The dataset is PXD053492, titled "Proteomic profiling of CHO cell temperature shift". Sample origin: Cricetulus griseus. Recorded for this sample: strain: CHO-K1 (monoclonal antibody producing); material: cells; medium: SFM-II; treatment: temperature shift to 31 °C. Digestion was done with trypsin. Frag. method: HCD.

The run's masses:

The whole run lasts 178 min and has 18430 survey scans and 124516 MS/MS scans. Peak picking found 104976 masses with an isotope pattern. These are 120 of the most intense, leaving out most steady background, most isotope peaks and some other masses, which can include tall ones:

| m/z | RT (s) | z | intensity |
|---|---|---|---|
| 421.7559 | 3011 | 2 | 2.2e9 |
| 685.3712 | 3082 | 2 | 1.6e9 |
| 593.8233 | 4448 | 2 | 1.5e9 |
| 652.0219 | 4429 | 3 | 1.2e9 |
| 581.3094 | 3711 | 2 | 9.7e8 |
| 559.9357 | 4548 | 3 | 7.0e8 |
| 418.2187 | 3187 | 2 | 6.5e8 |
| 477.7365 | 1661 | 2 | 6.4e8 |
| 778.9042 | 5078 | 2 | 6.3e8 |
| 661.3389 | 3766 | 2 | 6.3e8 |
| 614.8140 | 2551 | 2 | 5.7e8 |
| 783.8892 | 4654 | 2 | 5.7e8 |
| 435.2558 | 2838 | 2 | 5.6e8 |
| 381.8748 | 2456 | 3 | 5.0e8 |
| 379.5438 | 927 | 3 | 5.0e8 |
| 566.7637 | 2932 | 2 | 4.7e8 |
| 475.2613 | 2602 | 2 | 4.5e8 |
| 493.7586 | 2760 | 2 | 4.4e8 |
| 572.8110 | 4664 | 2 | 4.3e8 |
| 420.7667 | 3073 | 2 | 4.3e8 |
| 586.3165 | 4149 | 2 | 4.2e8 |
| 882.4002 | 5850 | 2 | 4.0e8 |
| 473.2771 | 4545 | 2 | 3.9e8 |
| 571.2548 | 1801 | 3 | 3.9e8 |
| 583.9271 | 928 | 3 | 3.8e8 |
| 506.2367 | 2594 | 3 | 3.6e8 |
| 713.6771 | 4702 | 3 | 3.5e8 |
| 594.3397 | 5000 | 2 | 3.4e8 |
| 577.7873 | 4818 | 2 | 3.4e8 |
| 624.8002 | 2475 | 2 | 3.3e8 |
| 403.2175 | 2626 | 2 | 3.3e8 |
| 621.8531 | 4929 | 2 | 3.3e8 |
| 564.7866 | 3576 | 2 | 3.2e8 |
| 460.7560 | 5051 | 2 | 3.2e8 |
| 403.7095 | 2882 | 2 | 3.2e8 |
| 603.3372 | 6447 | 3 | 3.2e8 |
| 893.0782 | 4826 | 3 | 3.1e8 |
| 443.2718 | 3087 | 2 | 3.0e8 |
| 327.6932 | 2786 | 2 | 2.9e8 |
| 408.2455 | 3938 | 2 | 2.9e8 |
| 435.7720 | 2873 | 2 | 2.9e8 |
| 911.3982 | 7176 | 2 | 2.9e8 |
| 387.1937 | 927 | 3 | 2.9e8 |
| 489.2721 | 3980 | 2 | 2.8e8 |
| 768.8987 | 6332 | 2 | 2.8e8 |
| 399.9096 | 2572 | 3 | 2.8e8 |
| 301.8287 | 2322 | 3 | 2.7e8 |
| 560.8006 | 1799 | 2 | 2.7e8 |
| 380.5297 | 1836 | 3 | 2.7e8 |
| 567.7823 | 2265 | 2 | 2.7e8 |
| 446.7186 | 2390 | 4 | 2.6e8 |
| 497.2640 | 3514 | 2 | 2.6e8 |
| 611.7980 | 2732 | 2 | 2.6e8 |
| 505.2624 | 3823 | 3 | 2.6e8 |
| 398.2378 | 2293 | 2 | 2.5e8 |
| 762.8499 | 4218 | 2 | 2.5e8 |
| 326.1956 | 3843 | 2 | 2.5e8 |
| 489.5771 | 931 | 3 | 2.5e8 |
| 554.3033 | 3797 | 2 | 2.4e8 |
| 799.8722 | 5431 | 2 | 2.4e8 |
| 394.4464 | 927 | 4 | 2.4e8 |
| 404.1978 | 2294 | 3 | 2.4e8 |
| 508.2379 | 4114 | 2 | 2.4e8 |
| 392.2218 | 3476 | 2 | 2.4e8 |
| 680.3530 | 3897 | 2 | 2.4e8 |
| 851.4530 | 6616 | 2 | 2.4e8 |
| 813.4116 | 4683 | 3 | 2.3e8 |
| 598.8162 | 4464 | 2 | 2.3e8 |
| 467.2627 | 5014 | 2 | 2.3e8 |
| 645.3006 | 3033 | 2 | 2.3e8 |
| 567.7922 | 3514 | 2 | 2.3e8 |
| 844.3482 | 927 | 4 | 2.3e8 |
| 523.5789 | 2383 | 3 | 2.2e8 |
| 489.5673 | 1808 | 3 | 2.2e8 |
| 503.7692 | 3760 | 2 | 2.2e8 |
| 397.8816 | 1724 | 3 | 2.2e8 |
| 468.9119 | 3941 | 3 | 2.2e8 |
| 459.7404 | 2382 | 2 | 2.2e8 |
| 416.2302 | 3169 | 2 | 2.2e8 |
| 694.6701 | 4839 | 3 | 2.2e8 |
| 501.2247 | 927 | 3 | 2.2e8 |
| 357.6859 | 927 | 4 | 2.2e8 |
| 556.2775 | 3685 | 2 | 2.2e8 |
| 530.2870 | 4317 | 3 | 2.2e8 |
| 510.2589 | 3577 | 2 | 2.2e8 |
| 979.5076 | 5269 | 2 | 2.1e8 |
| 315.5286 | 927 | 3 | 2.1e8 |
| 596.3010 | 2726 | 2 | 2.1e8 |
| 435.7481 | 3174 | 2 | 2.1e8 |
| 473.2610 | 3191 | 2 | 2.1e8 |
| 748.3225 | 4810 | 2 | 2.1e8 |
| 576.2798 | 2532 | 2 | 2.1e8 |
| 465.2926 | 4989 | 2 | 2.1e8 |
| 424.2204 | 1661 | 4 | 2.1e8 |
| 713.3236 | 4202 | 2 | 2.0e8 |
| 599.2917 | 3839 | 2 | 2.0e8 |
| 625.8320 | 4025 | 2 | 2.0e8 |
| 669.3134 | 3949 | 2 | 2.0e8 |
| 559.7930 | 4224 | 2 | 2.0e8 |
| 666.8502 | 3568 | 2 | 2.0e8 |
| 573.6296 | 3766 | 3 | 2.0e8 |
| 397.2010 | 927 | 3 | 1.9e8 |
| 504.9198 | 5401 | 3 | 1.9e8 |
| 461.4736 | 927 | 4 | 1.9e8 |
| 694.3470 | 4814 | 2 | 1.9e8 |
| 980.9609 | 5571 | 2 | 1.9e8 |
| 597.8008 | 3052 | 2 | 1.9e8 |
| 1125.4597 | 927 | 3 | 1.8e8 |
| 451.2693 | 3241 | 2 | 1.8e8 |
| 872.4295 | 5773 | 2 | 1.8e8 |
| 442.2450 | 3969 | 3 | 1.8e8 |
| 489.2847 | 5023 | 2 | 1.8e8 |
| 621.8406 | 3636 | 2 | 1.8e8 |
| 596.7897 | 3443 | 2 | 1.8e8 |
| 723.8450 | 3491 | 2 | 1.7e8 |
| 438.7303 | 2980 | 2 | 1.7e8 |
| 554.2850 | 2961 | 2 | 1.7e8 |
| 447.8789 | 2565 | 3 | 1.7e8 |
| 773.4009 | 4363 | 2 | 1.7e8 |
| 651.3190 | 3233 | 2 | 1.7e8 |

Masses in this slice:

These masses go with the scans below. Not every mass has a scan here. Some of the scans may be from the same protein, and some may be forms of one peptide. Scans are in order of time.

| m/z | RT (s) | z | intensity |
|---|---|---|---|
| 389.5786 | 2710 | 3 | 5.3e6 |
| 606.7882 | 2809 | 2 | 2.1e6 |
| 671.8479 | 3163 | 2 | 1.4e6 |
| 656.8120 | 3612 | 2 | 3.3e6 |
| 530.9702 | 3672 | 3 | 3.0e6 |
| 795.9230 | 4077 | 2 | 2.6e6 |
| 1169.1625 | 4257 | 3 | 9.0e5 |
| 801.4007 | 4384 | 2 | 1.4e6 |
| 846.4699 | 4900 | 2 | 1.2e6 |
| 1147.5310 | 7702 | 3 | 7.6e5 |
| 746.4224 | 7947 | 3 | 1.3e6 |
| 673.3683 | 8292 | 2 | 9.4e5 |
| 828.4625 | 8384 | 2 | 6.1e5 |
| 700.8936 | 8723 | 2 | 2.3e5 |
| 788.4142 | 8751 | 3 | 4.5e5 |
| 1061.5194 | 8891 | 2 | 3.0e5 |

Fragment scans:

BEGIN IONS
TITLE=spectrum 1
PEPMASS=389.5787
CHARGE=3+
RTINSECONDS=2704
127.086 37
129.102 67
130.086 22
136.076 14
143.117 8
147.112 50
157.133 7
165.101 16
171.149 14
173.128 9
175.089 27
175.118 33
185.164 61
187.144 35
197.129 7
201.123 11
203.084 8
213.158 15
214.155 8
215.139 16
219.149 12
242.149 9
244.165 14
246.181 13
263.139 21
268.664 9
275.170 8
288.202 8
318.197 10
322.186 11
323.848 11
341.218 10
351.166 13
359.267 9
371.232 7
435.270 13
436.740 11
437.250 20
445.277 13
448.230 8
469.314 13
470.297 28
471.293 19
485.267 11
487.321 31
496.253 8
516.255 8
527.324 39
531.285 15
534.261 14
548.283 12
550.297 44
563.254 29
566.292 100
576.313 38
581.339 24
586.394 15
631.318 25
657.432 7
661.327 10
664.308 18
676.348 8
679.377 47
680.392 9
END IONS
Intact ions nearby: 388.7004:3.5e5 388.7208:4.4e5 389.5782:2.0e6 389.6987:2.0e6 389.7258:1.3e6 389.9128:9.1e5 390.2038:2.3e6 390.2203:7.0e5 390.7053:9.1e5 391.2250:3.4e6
Fragment annotation: y1-H2O = 129.102 | y1-NH3 = 130.086 | y1 = 147.112 | y4++ = 244.165 | y2 = 246.181 | y3 = 359.267 | y4-H2O = 469.314 | y4-NH3 = 470.297 | y4 = 487.321 | y10++ = 527.324 | b6 = 581.339 | y5 = 586.394 | y6 = 657.432
Leading candidate: IKGPNAVQLVK
Reliability: very high
Source protein: E3 ubiquitin-protein ligase HUWE1 (Huwe1, A0A9J7GK51)

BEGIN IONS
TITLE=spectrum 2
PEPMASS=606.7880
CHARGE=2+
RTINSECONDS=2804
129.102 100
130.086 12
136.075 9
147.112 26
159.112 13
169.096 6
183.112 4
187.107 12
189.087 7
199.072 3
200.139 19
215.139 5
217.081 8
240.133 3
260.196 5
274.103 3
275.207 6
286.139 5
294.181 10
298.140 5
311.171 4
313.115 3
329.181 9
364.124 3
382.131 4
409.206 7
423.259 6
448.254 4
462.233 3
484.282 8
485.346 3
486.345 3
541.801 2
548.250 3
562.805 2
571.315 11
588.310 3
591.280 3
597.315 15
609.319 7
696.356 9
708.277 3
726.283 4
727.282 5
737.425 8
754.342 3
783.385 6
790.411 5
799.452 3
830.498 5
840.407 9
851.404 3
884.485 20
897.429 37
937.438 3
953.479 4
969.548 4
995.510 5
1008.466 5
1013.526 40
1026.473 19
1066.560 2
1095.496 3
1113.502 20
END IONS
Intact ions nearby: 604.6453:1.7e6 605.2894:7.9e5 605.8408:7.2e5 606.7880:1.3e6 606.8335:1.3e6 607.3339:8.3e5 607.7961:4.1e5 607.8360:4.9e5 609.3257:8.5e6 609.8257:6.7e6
Fragment annotation: y1-H2O = 129.102 | y1-NH3 = 130.086 | y1 = 147.112 | a2 = 159.112 | b2-H2O = 169.096 | b2 = 187.107 | SEG internal = 274.103 | y2 = 294.181 | b3-H2O = 298.140 | y3 = 409.206 | y11-H2O++ = 548.250 | y5 = 609.319 | y6 = 696.356 | y7 = 783.385 | y8 = 840.407 | y9 = 897.429 | y10-H2O = 1008.466 | y10 = 1026.473 | y11-H2O = 1095.496 | y11 = 1113.502
Leading candidate: VSEGGSSSIDFK
Reliability: very high
Source protein: E3 ubiquitin-protein ligase HUWE1 (Huwe1, A0A9J7GK51)
Probably co-isolated: AKEFTNVYIK (2+), giving b2 = 200.139 | y2 = 260.196 | b3 = 329.181 | y3 = 423.259 | b7 = 790.411 | y7 = 884.485 | y8 = 1013.526 | b9 = 1066.560

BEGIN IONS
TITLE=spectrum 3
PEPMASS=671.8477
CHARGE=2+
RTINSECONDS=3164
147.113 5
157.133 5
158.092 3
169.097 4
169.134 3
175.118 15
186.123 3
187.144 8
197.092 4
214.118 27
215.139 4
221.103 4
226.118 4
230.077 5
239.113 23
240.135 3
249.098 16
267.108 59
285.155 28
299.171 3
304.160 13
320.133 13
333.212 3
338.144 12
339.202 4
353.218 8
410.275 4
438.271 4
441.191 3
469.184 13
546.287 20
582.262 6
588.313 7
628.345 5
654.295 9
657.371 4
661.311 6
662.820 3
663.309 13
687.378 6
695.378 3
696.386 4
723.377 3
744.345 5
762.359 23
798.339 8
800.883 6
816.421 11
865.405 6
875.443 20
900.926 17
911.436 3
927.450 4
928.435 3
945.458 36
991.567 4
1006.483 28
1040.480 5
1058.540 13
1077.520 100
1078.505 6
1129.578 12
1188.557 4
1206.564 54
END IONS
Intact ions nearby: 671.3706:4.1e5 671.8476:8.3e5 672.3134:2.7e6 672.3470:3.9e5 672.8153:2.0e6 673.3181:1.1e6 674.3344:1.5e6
Fragment annotation: y1 = 147.113 | a2 = 186.123 | b2-NH3 = 197.092 | b2 = 214.118 | b3 = 285.155 | NAI internal = 299.171 | y5 = 588.313 | y6 = 687.378 | y7 = 816.421 | y8-H2O = 927.450 | y8-NH3 = 928.435 | y8 = 945.458 | y9 = 1058.540 | y10 = 1129.578
Leading candidate: VNAIEEVNNNVK
Reliability: very high
Source protein: ADP-ribosylation factor-binding protein GGA1 isoform X2 (Gga1, A0A3L7I329)
Probably co-isolated: HEAMITDLEER (2+), giving y1 = 175.118 | b2 = 267.108 | y2 = 304.160 | b3 = 338.144 | b4 = 469.184 | y4 = 546.287 | y5 = 661.311 | y6 = 762.359 | b7 = 798.339 | y7 = 875.443 | y8 = 1006.483 | y9 = 1077.520 | y10 = 1206.564

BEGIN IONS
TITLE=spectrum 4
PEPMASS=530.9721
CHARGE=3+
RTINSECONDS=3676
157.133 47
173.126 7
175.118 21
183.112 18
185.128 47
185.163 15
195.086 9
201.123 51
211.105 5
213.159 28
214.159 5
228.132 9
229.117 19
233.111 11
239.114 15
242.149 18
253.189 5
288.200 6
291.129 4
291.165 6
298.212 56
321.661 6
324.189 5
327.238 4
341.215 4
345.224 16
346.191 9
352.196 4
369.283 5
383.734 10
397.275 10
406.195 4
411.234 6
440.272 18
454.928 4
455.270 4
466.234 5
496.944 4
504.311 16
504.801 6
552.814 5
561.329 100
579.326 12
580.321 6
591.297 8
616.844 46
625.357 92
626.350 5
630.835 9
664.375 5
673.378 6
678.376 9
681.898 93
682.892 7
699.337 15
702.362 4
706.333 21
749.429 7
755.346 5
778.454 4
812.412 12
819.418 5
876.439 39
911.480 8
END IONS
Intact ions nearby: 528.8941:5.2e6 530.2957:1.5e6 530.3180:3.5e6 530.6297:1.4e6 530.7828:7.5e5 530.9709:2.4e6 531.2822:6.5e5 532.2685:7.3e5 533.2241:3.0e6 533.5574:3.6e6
Fragment annotation: y1 = 175.118 | VL-CO internal = 185.163 | a2 = 201.123 | b2-H2O = 211.105 | VL internal = 213.159 | b2 = 229.117 | LQ internal = 242.149 | b3-H2O = 324.189 | VLQ internal = 341.215 | y7++ = 383.734 | y8++ = 440.272 | y9++ = 504.311 | y10-NH3++ = 552.814 | y10++ = 561.329 | y5-NH3 = 579.326 | y11-NH3++ = 616.844 | y11++ = 625.357 | b12-H2O++ = 664.375 | b12++ = 673.378 | y12++ = 681.898 | y7-NH3 = 749.429
Leading candidate: EVLQNQLGIRPPAR
Reliability: very high
Source protein: E3 ubiquitin-protein ligase HUWE1 (Huwe1, A0A9J7GK51)

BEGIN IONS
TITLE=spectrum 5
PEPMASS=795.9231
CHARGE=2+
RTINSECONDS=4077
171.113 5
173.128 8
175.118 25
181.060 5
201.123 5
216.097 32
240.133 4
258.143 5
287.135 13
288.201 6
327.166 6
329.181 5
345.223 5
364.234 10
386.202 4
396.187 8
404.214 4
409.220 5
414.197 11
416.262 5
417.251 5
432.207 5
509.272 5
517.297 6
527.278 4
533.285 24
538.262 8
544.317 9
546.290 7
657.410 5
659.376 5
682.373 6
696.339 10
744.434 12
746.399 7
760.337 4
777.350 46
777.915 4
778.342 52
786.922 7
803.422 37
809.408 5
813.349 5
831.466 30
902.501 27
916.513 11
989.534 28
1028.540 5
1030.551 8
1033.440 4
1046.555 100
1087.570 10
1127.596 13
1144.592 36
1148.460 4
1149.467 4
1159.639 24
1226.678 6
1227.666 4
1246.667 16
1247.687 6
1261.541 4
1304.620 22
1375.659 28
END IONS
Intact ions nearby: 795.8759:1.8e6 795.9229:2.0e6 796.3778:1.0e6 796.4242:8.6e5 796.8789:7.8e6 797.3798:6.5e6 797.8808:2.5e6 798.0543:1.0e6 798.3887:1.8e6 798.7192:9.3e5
Fragment annotation: b2 = 171.113 | SL-CO internal = 173.128 | y1 = 175.118 | SL internal = 201.123 | GSA internal = 216.097 | b3-H2O = 240.133 | b3 = 258.143 | b4-H2O = 327.166 | SIQ internal = 329.181 | y3 = 345.223 | a5 = 404.214 | b5-H2O = 414.197 | y4 = 416.262 | b5 = 432.207 | b6-H2O = 527.278 | y5 = 544.317 | y7 = 744.434 | precursor-H2O++ = 786.922 | y8 = 831.466 | y9 = 902.501 | y10 = 989.534 | y11-H2O = 1028.540 | y11 = 1046.555 | y12 = 1159.639 | y13 = 1246.667
Leading candidate: LGSSSLGSASSIQAAVR
Reliability: very high
Source protein: E3 ubiquitin-protein ligase HUWE1 (Huwe1, A0A9J7GK51)

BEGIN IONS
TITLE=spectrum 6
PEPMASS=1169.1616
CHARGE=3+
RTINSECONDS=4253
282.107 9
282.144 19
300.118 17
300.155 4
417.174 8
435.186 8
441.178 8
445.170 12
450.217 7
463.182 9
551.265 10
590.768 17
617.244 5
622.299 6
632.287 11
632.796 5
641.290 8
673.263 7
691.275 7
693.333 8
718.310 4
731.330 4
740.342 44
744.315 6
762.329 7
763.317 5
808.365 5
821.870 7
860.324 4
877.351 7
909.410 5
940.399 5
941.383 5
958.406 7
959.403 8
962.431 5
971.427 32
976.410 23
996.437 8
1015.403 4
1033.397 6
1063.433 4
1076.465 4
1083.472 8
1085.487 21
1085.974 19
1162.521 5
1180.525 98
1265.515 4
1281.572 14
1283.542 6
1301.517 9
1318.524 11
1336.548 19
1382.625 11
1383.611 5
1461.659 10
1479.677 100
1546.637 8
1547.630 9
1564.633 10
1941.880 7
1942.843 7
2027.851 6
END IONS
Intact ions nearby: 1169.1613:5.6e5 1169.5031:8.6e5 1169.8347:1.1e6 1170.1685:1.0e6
Fragment annotation: PTT-H2O internal = 282.144 | b3-H2O = 300.118 | PTT internal = 300.155 | PMPD internal = 441.178 | y4 = 450.217 | PDSY internal = 463.182 | y5 = 551.265 | y12++ = 590.768 | b6-H2O = 617.244 | y6 = 622.299 | y13-H2O++ = 632.287 | y13++ = 641.290 | PMPDSY internal = 691.275 | y7 = 693.333 | y15-H2O++ = 731.330 | y15++ = 740.342 | b7 = 763.317 | y8 = 808.365 | y16++ = 821.870 | b8-NH3 = 860.324 | b8 = 877.351 | y9 = 909.410 | b9-H2O = 958.406 | b9-NH3 = 959.403 | y19-H2O++ = 962.431 | y19++ = 971.427 | b9 = 976.410 | y10 = 996.437 | y21-H2O++ = 1076.465 | y11 = 1083.472 | y21++ = 1085.487 | y12-H2O = 1162.521 | y12 = 1180.525 | y13 = 1281.572 | b13-H2O = 1318.524 | b13 = 1336.548 | y14 = 1382.625 | y15-H2O = 1461.659 | y15 = 1479.677 | b15-H2O = 1546.637 | b15-H2O 13C = 1547.630 | b15 = 1564.633
Leading candidate: TTDSTEQNVSDGTPMPDSYPTTPSSTDAATSESK
Reliability: very high
Source protein: E3 ubiquitin-protein ligase HUWE1 (Huwe1, A0A9J7GK51)

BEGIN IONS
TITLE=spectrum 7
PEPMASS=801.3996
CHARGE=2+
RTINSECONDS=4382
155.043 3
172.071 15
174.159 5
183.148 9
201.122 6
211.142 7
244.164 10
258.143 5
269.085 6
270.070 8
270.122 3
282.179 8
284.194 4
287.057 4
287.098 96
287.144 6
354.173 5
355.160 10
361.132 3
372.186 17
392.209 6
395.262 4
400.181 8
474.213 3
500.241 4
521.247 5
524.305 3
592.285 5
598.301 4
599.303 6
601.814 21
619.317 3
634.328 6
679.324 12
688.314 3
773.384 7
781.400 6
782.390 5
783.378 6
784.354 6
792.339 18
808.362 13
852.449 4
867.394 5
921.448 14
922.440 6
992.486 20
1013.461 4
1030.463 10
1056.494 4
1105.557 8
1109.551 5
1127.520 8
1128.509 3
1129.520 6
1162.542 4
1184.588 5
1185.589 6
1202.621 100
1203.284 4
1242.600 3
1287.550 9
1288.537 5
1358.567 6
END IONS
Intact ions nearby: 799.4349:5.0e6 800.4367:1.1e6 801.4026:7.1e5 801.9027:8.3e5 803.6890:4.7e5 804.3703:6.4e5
Fragment annotation: b2-NH3 = 155.043 | b2 = 172.071 | IP-CO internal = 183.148 | IP internal = 211.142 | y2-H2O = 258.143 | b3-H2O = 269.085 | b3-NH3 = 270.070 | PLA internal = 282.179 | b3 = 287.098 | a4 = 372.186 | IPLA internal = 395.262 | b4 = 400.181 | y4-NH3 = 474.213 | PLALE internal = 524.305 | y5 = 592.285 | y11++ = 601.814 | y6 = 679.324 | y7 = 808.362 | y8 = 921.448 | y9 = 992.486 | y11-NH3 = 1185.589 | y11 = 1202.621
Leading candidate: GNDIPLALESTNTEK
Reliability: very high
Source protein: E3 ubiquitin-protein ligase HUWE1 (Huwe1, A0A9J7GK51)

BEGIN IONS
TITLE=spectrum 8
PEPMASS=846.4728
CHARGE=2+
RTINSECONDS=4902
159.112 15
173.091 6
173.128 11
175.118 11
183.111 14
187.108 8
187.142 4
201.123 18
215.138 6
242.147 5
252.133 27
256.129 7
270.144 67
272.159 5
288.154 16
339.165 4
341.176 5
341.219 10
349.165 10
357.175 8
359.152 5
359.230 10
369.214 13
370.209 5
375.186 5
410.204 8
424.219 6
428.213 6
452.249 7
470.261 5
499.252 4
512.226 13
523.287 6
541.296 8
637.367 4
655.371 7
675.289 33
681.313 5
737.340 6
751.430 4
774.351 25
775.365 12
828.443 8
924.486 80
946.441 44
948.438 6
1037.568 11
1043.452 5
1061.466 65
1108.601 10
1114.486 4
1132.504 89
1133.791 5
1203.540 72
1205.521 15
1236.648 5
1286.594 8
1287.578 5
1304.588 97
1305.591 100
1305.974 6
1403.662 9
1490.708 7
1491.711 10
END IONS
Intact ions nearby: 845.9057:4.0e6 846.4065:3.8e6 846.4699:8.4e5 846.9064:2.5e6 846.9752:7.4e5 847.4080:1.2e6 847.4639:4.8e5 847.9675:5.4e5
Fragment annotation: y1 = 175.118 | a2 = 187.142 | b2 = 215.138 | b6-H2O = 637.367 | b6 = 655.371 | b7-NH3 = 751.430 | y8 = 924.486 | y9 = 1037.568 | y10 = 1108.601 | y11 = 1236.648
Leading candidate: TLLQQALPPEAQQVR
Reliability: high
Source protein: ADP-ribosylation factor-binding protein GGA1 isoform X2 (Gga1, A0A3L7I329)

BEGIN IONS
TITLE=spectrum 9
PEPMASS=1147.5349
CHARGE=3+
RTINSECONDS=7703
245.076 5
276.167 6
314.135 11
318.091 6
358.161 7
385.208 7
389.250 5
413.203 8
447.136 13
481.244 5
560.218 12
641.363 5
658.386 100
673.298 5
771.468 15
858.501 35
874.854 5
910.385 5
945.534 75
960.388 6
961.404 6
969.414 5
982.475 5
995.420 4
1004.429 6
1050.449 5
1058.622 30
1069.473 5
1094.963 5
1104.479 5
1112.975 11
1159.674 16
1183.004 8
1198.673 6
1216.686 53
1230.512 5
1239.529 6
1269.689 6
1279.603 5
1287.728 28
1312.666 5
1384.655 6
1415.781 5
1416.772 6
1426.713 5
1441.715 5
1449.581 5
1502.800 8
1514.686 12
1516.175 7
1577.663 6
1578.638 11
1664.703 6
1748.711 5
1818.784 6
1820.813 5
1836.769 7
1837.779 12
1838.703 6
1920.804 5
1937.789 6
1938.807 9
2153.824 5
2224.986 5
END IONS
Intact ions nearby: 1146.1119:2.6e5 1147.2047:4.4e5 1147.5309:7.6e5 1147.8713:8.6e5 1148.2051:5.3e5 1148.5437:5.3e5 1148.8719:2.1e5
Fragment annotation: DE internal = 245.076 | y2 = 276.167 | b3 = 318.091 | DEL internal = 358.161 | SSIP internal = 385.208 | y3 = 389.250 | b4 = 447.136 | b5 = 560.218 | y6-NH3 = 641.363 | y6 = 658.386 | b6 = 673.298 | y7 = 771.468 | y8 = 858.501 | b15-H2O++ = 874.854 | y9 = 945.534 | y10 = 1058.622 | b20++ = 1112.975 | y11 = 1159.674 | b22-H2O++ = 1183.004 | y12-H2O = 1198.673 | y12 = 1216.686 | b23-H2O++ = 1239.529 | y13 = 1287.728 | y26++ = 1384.655 | y14 = 1415.781 | b12 = 1449.581 | y15 = 1502.800 | b13 = 1578.638 | b15-H2O = 1748.711 | b17-H2O = 1920.804 | b17 = 1938.807
Leading candidate: SDDELLDDFFHDQ[Deamidated]STATSQAGTLSSIPTALTR
Reliability: low
Other candidates: SDDELLDDFFHDQSTATSQ[Deamidated]AGTLSSIPTALTR - very low; SDDELLDDFFHDQSTATSQAGTLSSIPTALTR via the M+1 peak - very low
Source protein: E3 ubiquitin-protein ligase HUWE1 (Huwe1, A0A9J7GK51)

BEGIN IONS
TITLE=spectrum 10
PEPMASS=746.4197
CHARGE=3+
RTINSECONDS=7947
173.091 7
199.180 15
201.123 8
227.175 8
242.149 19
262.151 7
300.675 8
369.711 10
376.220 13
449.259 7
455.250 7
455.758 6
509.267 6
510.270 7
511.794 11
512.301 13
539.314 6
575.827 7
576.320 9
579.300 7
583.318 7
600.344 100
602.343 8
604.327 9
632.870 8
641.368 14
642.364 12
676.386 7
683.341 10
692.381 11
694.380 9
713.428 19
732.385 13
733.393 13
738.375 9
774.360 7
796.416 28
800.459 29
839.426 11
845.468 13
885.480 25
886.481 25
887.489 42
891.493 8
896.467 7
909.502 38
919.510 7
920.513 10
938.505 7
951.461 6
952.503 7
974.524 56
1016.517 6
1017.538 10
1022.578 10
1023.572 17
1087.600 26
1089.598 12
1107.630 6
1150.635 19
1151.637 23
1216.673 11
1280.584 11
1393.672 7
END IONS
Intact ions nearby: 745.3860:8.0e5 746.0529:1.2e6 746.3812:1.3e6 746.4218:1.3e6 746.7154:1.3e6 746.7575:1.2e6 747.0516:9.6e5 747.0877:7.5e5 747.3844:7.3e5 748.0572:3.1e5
Fragment annotation: a2 = 199.180 | LS internal = 201.123 | b2 = 227.175 | LQ internal = 242.149 | y2 = 262.151 | y5++ = 300.675 | b6 = 539.314 | y5-NH3 = 583.318 | y5 = 600.344 | y6 = 713.428 | b9 = 796.416 | y7 = 800.459 | y17++ = 885.480 | y8 = 887.489 | b10-H2O = 891.493 | b10 = 909.502 | y9 = 974.524 | b11 = 1022.578 | y10 = 1087.600 | b12 = 1150.635 | b12 13C = 1151.637
Leading candidate: LLGPSAAADILQLSSSLPLQSR
Reliability: very high
Source protein: E3 ubiquitin-protein ligase HUWE1 (Huwe1, A0A9J7GK51)
Probably co-isolated: IREELPFMATENIIMAMVK (3+), giving y5 = 579.300 | y6 = 692.381 | y8 = 919.510 | b8 = 1016.517

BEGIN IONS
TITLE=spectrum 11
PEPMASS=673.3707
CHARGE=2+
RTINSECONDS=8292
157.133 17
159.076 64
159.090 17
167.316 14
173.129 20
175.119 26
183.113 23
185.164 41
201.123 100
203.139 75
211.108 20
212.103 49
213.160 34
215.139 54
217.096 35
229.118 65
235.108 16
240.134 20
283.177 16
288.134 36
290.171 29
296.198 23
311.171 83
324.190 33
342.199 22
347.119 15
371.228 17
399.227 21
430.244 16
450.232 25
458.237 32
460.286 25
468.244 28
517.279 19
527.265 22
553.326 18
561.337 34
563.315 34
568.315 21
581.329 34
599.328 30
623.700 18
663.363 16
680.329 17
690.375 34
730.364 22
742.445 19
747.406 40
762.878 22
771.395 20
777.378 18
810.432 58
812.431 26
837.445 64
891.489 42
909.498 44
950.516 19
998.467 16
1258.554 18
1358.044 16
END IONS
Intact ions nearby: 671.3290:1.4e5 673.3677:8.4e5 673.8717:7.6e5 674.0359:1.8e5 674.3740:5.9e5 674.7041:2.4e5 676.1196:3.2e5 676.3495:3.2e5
Fragment annotation: a2 = 201.123 | y2 = 203.139 | b2-H2O = 211.108 | b2 = 229.118 | y3 = 290.171 | PNV internal = 311.171 | b3-H2O = 324.190 | b3 = 342.199 | a4 = 371.228 | b4 = 399.227 | PNVF internal = 458.237 | b5-H2O = 468.244 | b6-H2O = 581.329 | y7-NH3 = 730.364 | y7 = 747.406 | b8 = 810.432 | b9-H2O = 891.489 | b9 = 909.498
Leading candidate: EVLGSLPNVFSAL
Reliability: very high
Source protein: E3 ubiquitin-protein ligase HUWE1 (Huwe1, A0A9J7GK51)

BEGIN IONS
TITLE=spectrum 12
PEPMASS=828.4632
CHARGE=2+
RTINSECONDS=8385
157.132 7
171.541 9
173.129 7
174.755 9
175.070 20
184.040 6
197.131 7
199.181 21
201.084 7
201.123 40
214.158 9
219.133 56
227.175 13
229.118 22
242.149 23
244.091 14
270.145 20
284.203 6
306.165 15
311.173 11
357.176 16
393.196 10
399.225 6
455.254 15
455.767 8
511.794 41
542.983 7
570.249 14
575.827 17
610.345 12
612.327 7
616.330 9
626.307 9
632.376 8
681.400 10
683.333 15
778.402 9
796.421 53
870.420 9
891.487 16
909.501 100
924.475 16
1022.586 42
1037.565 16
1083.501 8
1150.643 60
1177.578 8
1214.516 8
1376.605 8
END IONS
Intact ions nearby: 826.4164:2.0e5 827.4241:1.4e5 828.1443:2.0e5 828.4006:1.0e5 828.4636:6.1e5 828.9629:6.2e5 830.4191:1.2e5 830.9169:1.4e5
Against scan 10, this peptide measures about 581.33 Da lighter. Recurring here: that scan's b2, b9, b10, b11 and b12. Moved by the same mass: scan 10's y7 to 219.133 (y2 here), y8 to 306.165 (y3 here), y9 to 393.196 (y4 here).
Fragment annotation: SS internal = 175.070 | a2 = 199.181 | y2-H2O = 201.123 | y2 = 219.133 | b2 = 227.175 | DI internal = 229.118 | LQ internal = 242.149 | y3 = 306.165 | y4 = 393.196 | y6-H2O = 616.330 | b9-H2O = 778.402 | b9 = 796.421 | b10-H2O = 891.487 | b10 = 909.501 | b11 = 1022.586 | b12 = 1150.643
Leading candidate: LLGPSAAADILQLSSSL
Reliability: very high
Source protein: E3 ubiquitin-protein ligase HUWE1 (Huwe1, A0A9J7GK51)

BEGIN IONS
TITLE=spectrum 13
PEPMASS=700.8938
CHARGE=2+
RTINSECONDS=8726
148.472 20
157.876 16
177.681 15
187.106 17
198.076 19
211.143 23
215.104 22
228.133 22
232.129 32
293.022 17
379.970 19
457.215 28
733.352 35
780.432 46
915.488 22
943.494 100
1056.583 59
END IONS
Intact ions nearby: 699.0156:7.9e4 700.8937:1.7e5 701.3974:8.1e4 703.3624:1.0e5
Fragment annotation: b2 = 211.143 | y2-NH3 = 215.104 | LN internal = 228.133 | y2 = 232.129 | b7 = 780.432 | b8 = 943.494 | b9 = 1056.583
Leading candidate: IPIPLMDYILNV
Reliability: high
Source protein: E3 ubiquitin-protein ligase HUWE1 (Huwe1, A0A9J7GK51)

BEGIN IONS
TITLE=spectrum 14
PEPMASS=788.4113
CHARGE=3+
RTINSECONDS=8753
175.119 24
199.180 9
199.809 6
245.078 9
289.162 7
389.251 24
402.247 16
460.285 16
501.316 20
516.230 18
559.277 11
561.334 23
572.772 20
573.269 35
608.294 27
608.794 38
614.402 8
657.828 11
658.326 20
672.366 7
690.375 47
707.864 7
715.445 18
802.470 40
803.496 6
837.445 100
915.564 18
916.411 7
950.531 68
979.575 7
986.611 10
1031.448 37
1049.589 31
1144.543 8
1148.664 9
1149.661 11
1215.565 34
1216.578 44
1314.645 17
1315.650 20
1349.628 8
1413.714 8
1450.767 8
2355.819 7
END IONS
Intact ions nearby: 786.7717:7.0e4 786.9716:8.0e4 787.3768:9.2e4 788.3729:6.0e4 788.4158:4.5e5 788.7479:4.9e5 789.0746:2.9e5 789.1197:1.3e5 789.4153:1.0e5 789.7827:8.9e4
Fragment annotation: y1 = 175.119 | b2 = 245.078 | y3 = 389.251 | y4 = 460.285 | b9++ = 516.230 | y5 = 561.334 | b10++ = 572.772 | b11++ = 608.294 | b11++ 13C = 608.794 | b12++ = 657.828 | y6-H2O = 672.366 | y6 = 690.375 | y7 = 837.445 | b8 = 916.411 | y8 = 950.531 | b9 = 1031.448 | y9 = 1049.589 | b10 = 1144.543 | y10 = 1148.664 | y10 13C = 1149.661 | b11 = 1215.565 | b11 13C = 1216.578 | b12 = 1314.645 | b12 13C = 1315.650 | b13 = 1413.714
Leading candidate: DEDDKTVLDLAVVLFETATLR
Reliability: very high
Source protein: Endoplasmin (Hsp90b1, G3HQM6)

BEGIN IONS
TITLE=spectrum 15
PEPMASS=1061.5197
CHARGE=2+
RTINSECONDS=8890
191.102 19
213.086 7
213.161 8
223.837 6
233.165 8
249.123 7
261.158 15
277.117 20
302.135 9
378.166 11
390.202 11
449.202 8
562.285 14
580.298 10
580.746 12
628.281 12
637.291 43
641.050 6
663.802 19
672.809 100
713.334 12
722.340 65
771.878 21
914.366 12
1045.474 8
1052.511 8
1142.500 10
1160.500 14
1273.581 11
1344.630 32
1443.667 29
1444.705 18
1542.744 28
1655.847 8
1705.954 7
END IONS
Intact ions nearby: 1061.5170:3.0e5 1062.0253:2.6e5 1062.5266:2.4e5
Fragment annotation: y2 = 191.102 | VL internal = 213.161 | LF-CO internal = 233.165 | FE-CO internal = 249.123 | LF internal = 261.158 | FE internal = 277.117 | y3-H2O = 302.135 | FET internal = 378.166 | LFE internal = 390.202 | y4-H2O = 449.202 | y5-H2O = 562.285 | y5 = 580.298 | b10++ = 580.746 | b11-H2O++ = 628.281 | b11++ = 637.291 | b12-H2O++ = 663.802 | b12++ = 672.809 | b13-H2O++ = 713.334 | b13++ = 722.340 | b14++ = 771.878 | b8-H2O = 914.366 | b9 = 1045.474 | precursor-H2O++ = 1052.511 | b10-H2O = 1142.500 | b10 = 1160.500 | b11 = 1273.581 | b12 = 1344.630 | b13 = 1443.667 | b14 = 1542.744 | b15 = 1655.847
Leading candidate: EDEDDKTVLDLAVVLFETA
Reliability: high
Source protein: Endoplasmin (Hsp90b1, G3HQM6)

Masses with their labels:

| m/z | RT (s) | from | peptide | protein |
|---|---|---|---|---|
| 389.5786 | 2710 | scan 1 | IKGPNAVQLVK | Huwe1 |
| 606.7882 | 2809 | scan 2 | VSEGGSSSIDFK | Huwe1 |
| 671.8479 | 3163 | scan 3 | VNAIEEVNNNVK | Gga1 |
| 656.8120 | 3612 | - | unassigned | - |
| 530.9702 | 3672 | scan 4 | EVLQNQLGIRPPAR | Huwe1 |
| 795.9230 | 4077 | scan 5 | LGSSSLGSASSIQAAVR | Huwe1 |
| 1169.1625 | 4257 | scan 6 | TTDSTEQNVSDGTPMPDSYPTTPSSTDAATSESK | Huwe1 |
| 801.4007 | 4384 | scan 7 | GNDIPLALESTNTEK | Huwe1 |
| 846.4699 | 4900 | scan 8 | TLLQQALPPEAQQVR | Gga1 |
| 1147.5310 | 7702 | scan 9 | SDDELLDDFFHDQ[Deamidated]STATSQAGTLSSIPTALTR (modification uncertain) | Huwe1 |
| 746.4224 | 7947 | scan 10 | LLGPSAAADILQLSSSLPLQSR | Huwe1 |
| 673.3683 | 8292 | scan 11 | EVLGSLPNVFSAL | Huwe1 |
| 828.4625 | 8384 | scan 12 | LLGPSAAADILQLSSSL | Huwe1 |
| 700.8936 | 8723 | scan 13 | IPIPLMDYILNV | Huwe1 |
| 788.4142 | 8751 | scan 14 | DEDDKTVLDLAVVLFETATLR | Hsp90b1 |
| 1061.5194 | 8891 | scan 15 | EDEDDKTVLDLAVVLFETA | Hsp90b1 |

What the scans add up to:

- Scans 1, 2, 4, 5, 6, 7, 9, 10, 11, 12 and 13: 11 peptides of E3 ubiquitin-protein ligase HUWE1 (Huwe1, A0A9J7GK51). These scans cover residues 669-681, 832-843, 1787-1801, 1984-1994, 2649-2670, 2688-2719, 2795-2828, 3052-3065, 3633-3644 and 3824-3840 of its 4447 residues.
- Scans 3 and 8: 2 peptides of ADP-ribosylation factor-binding protein GGA1 isoform X2 (Gga1, A0A3L7I329). These scans cover residues 215-226 and 428-442 of its 637 residues.
- Scans 14 and 15: 2 peptides of Endoplasmin (Hsp90b1, G3HQM6). These scans cover residues 703-724 of its 803 residues.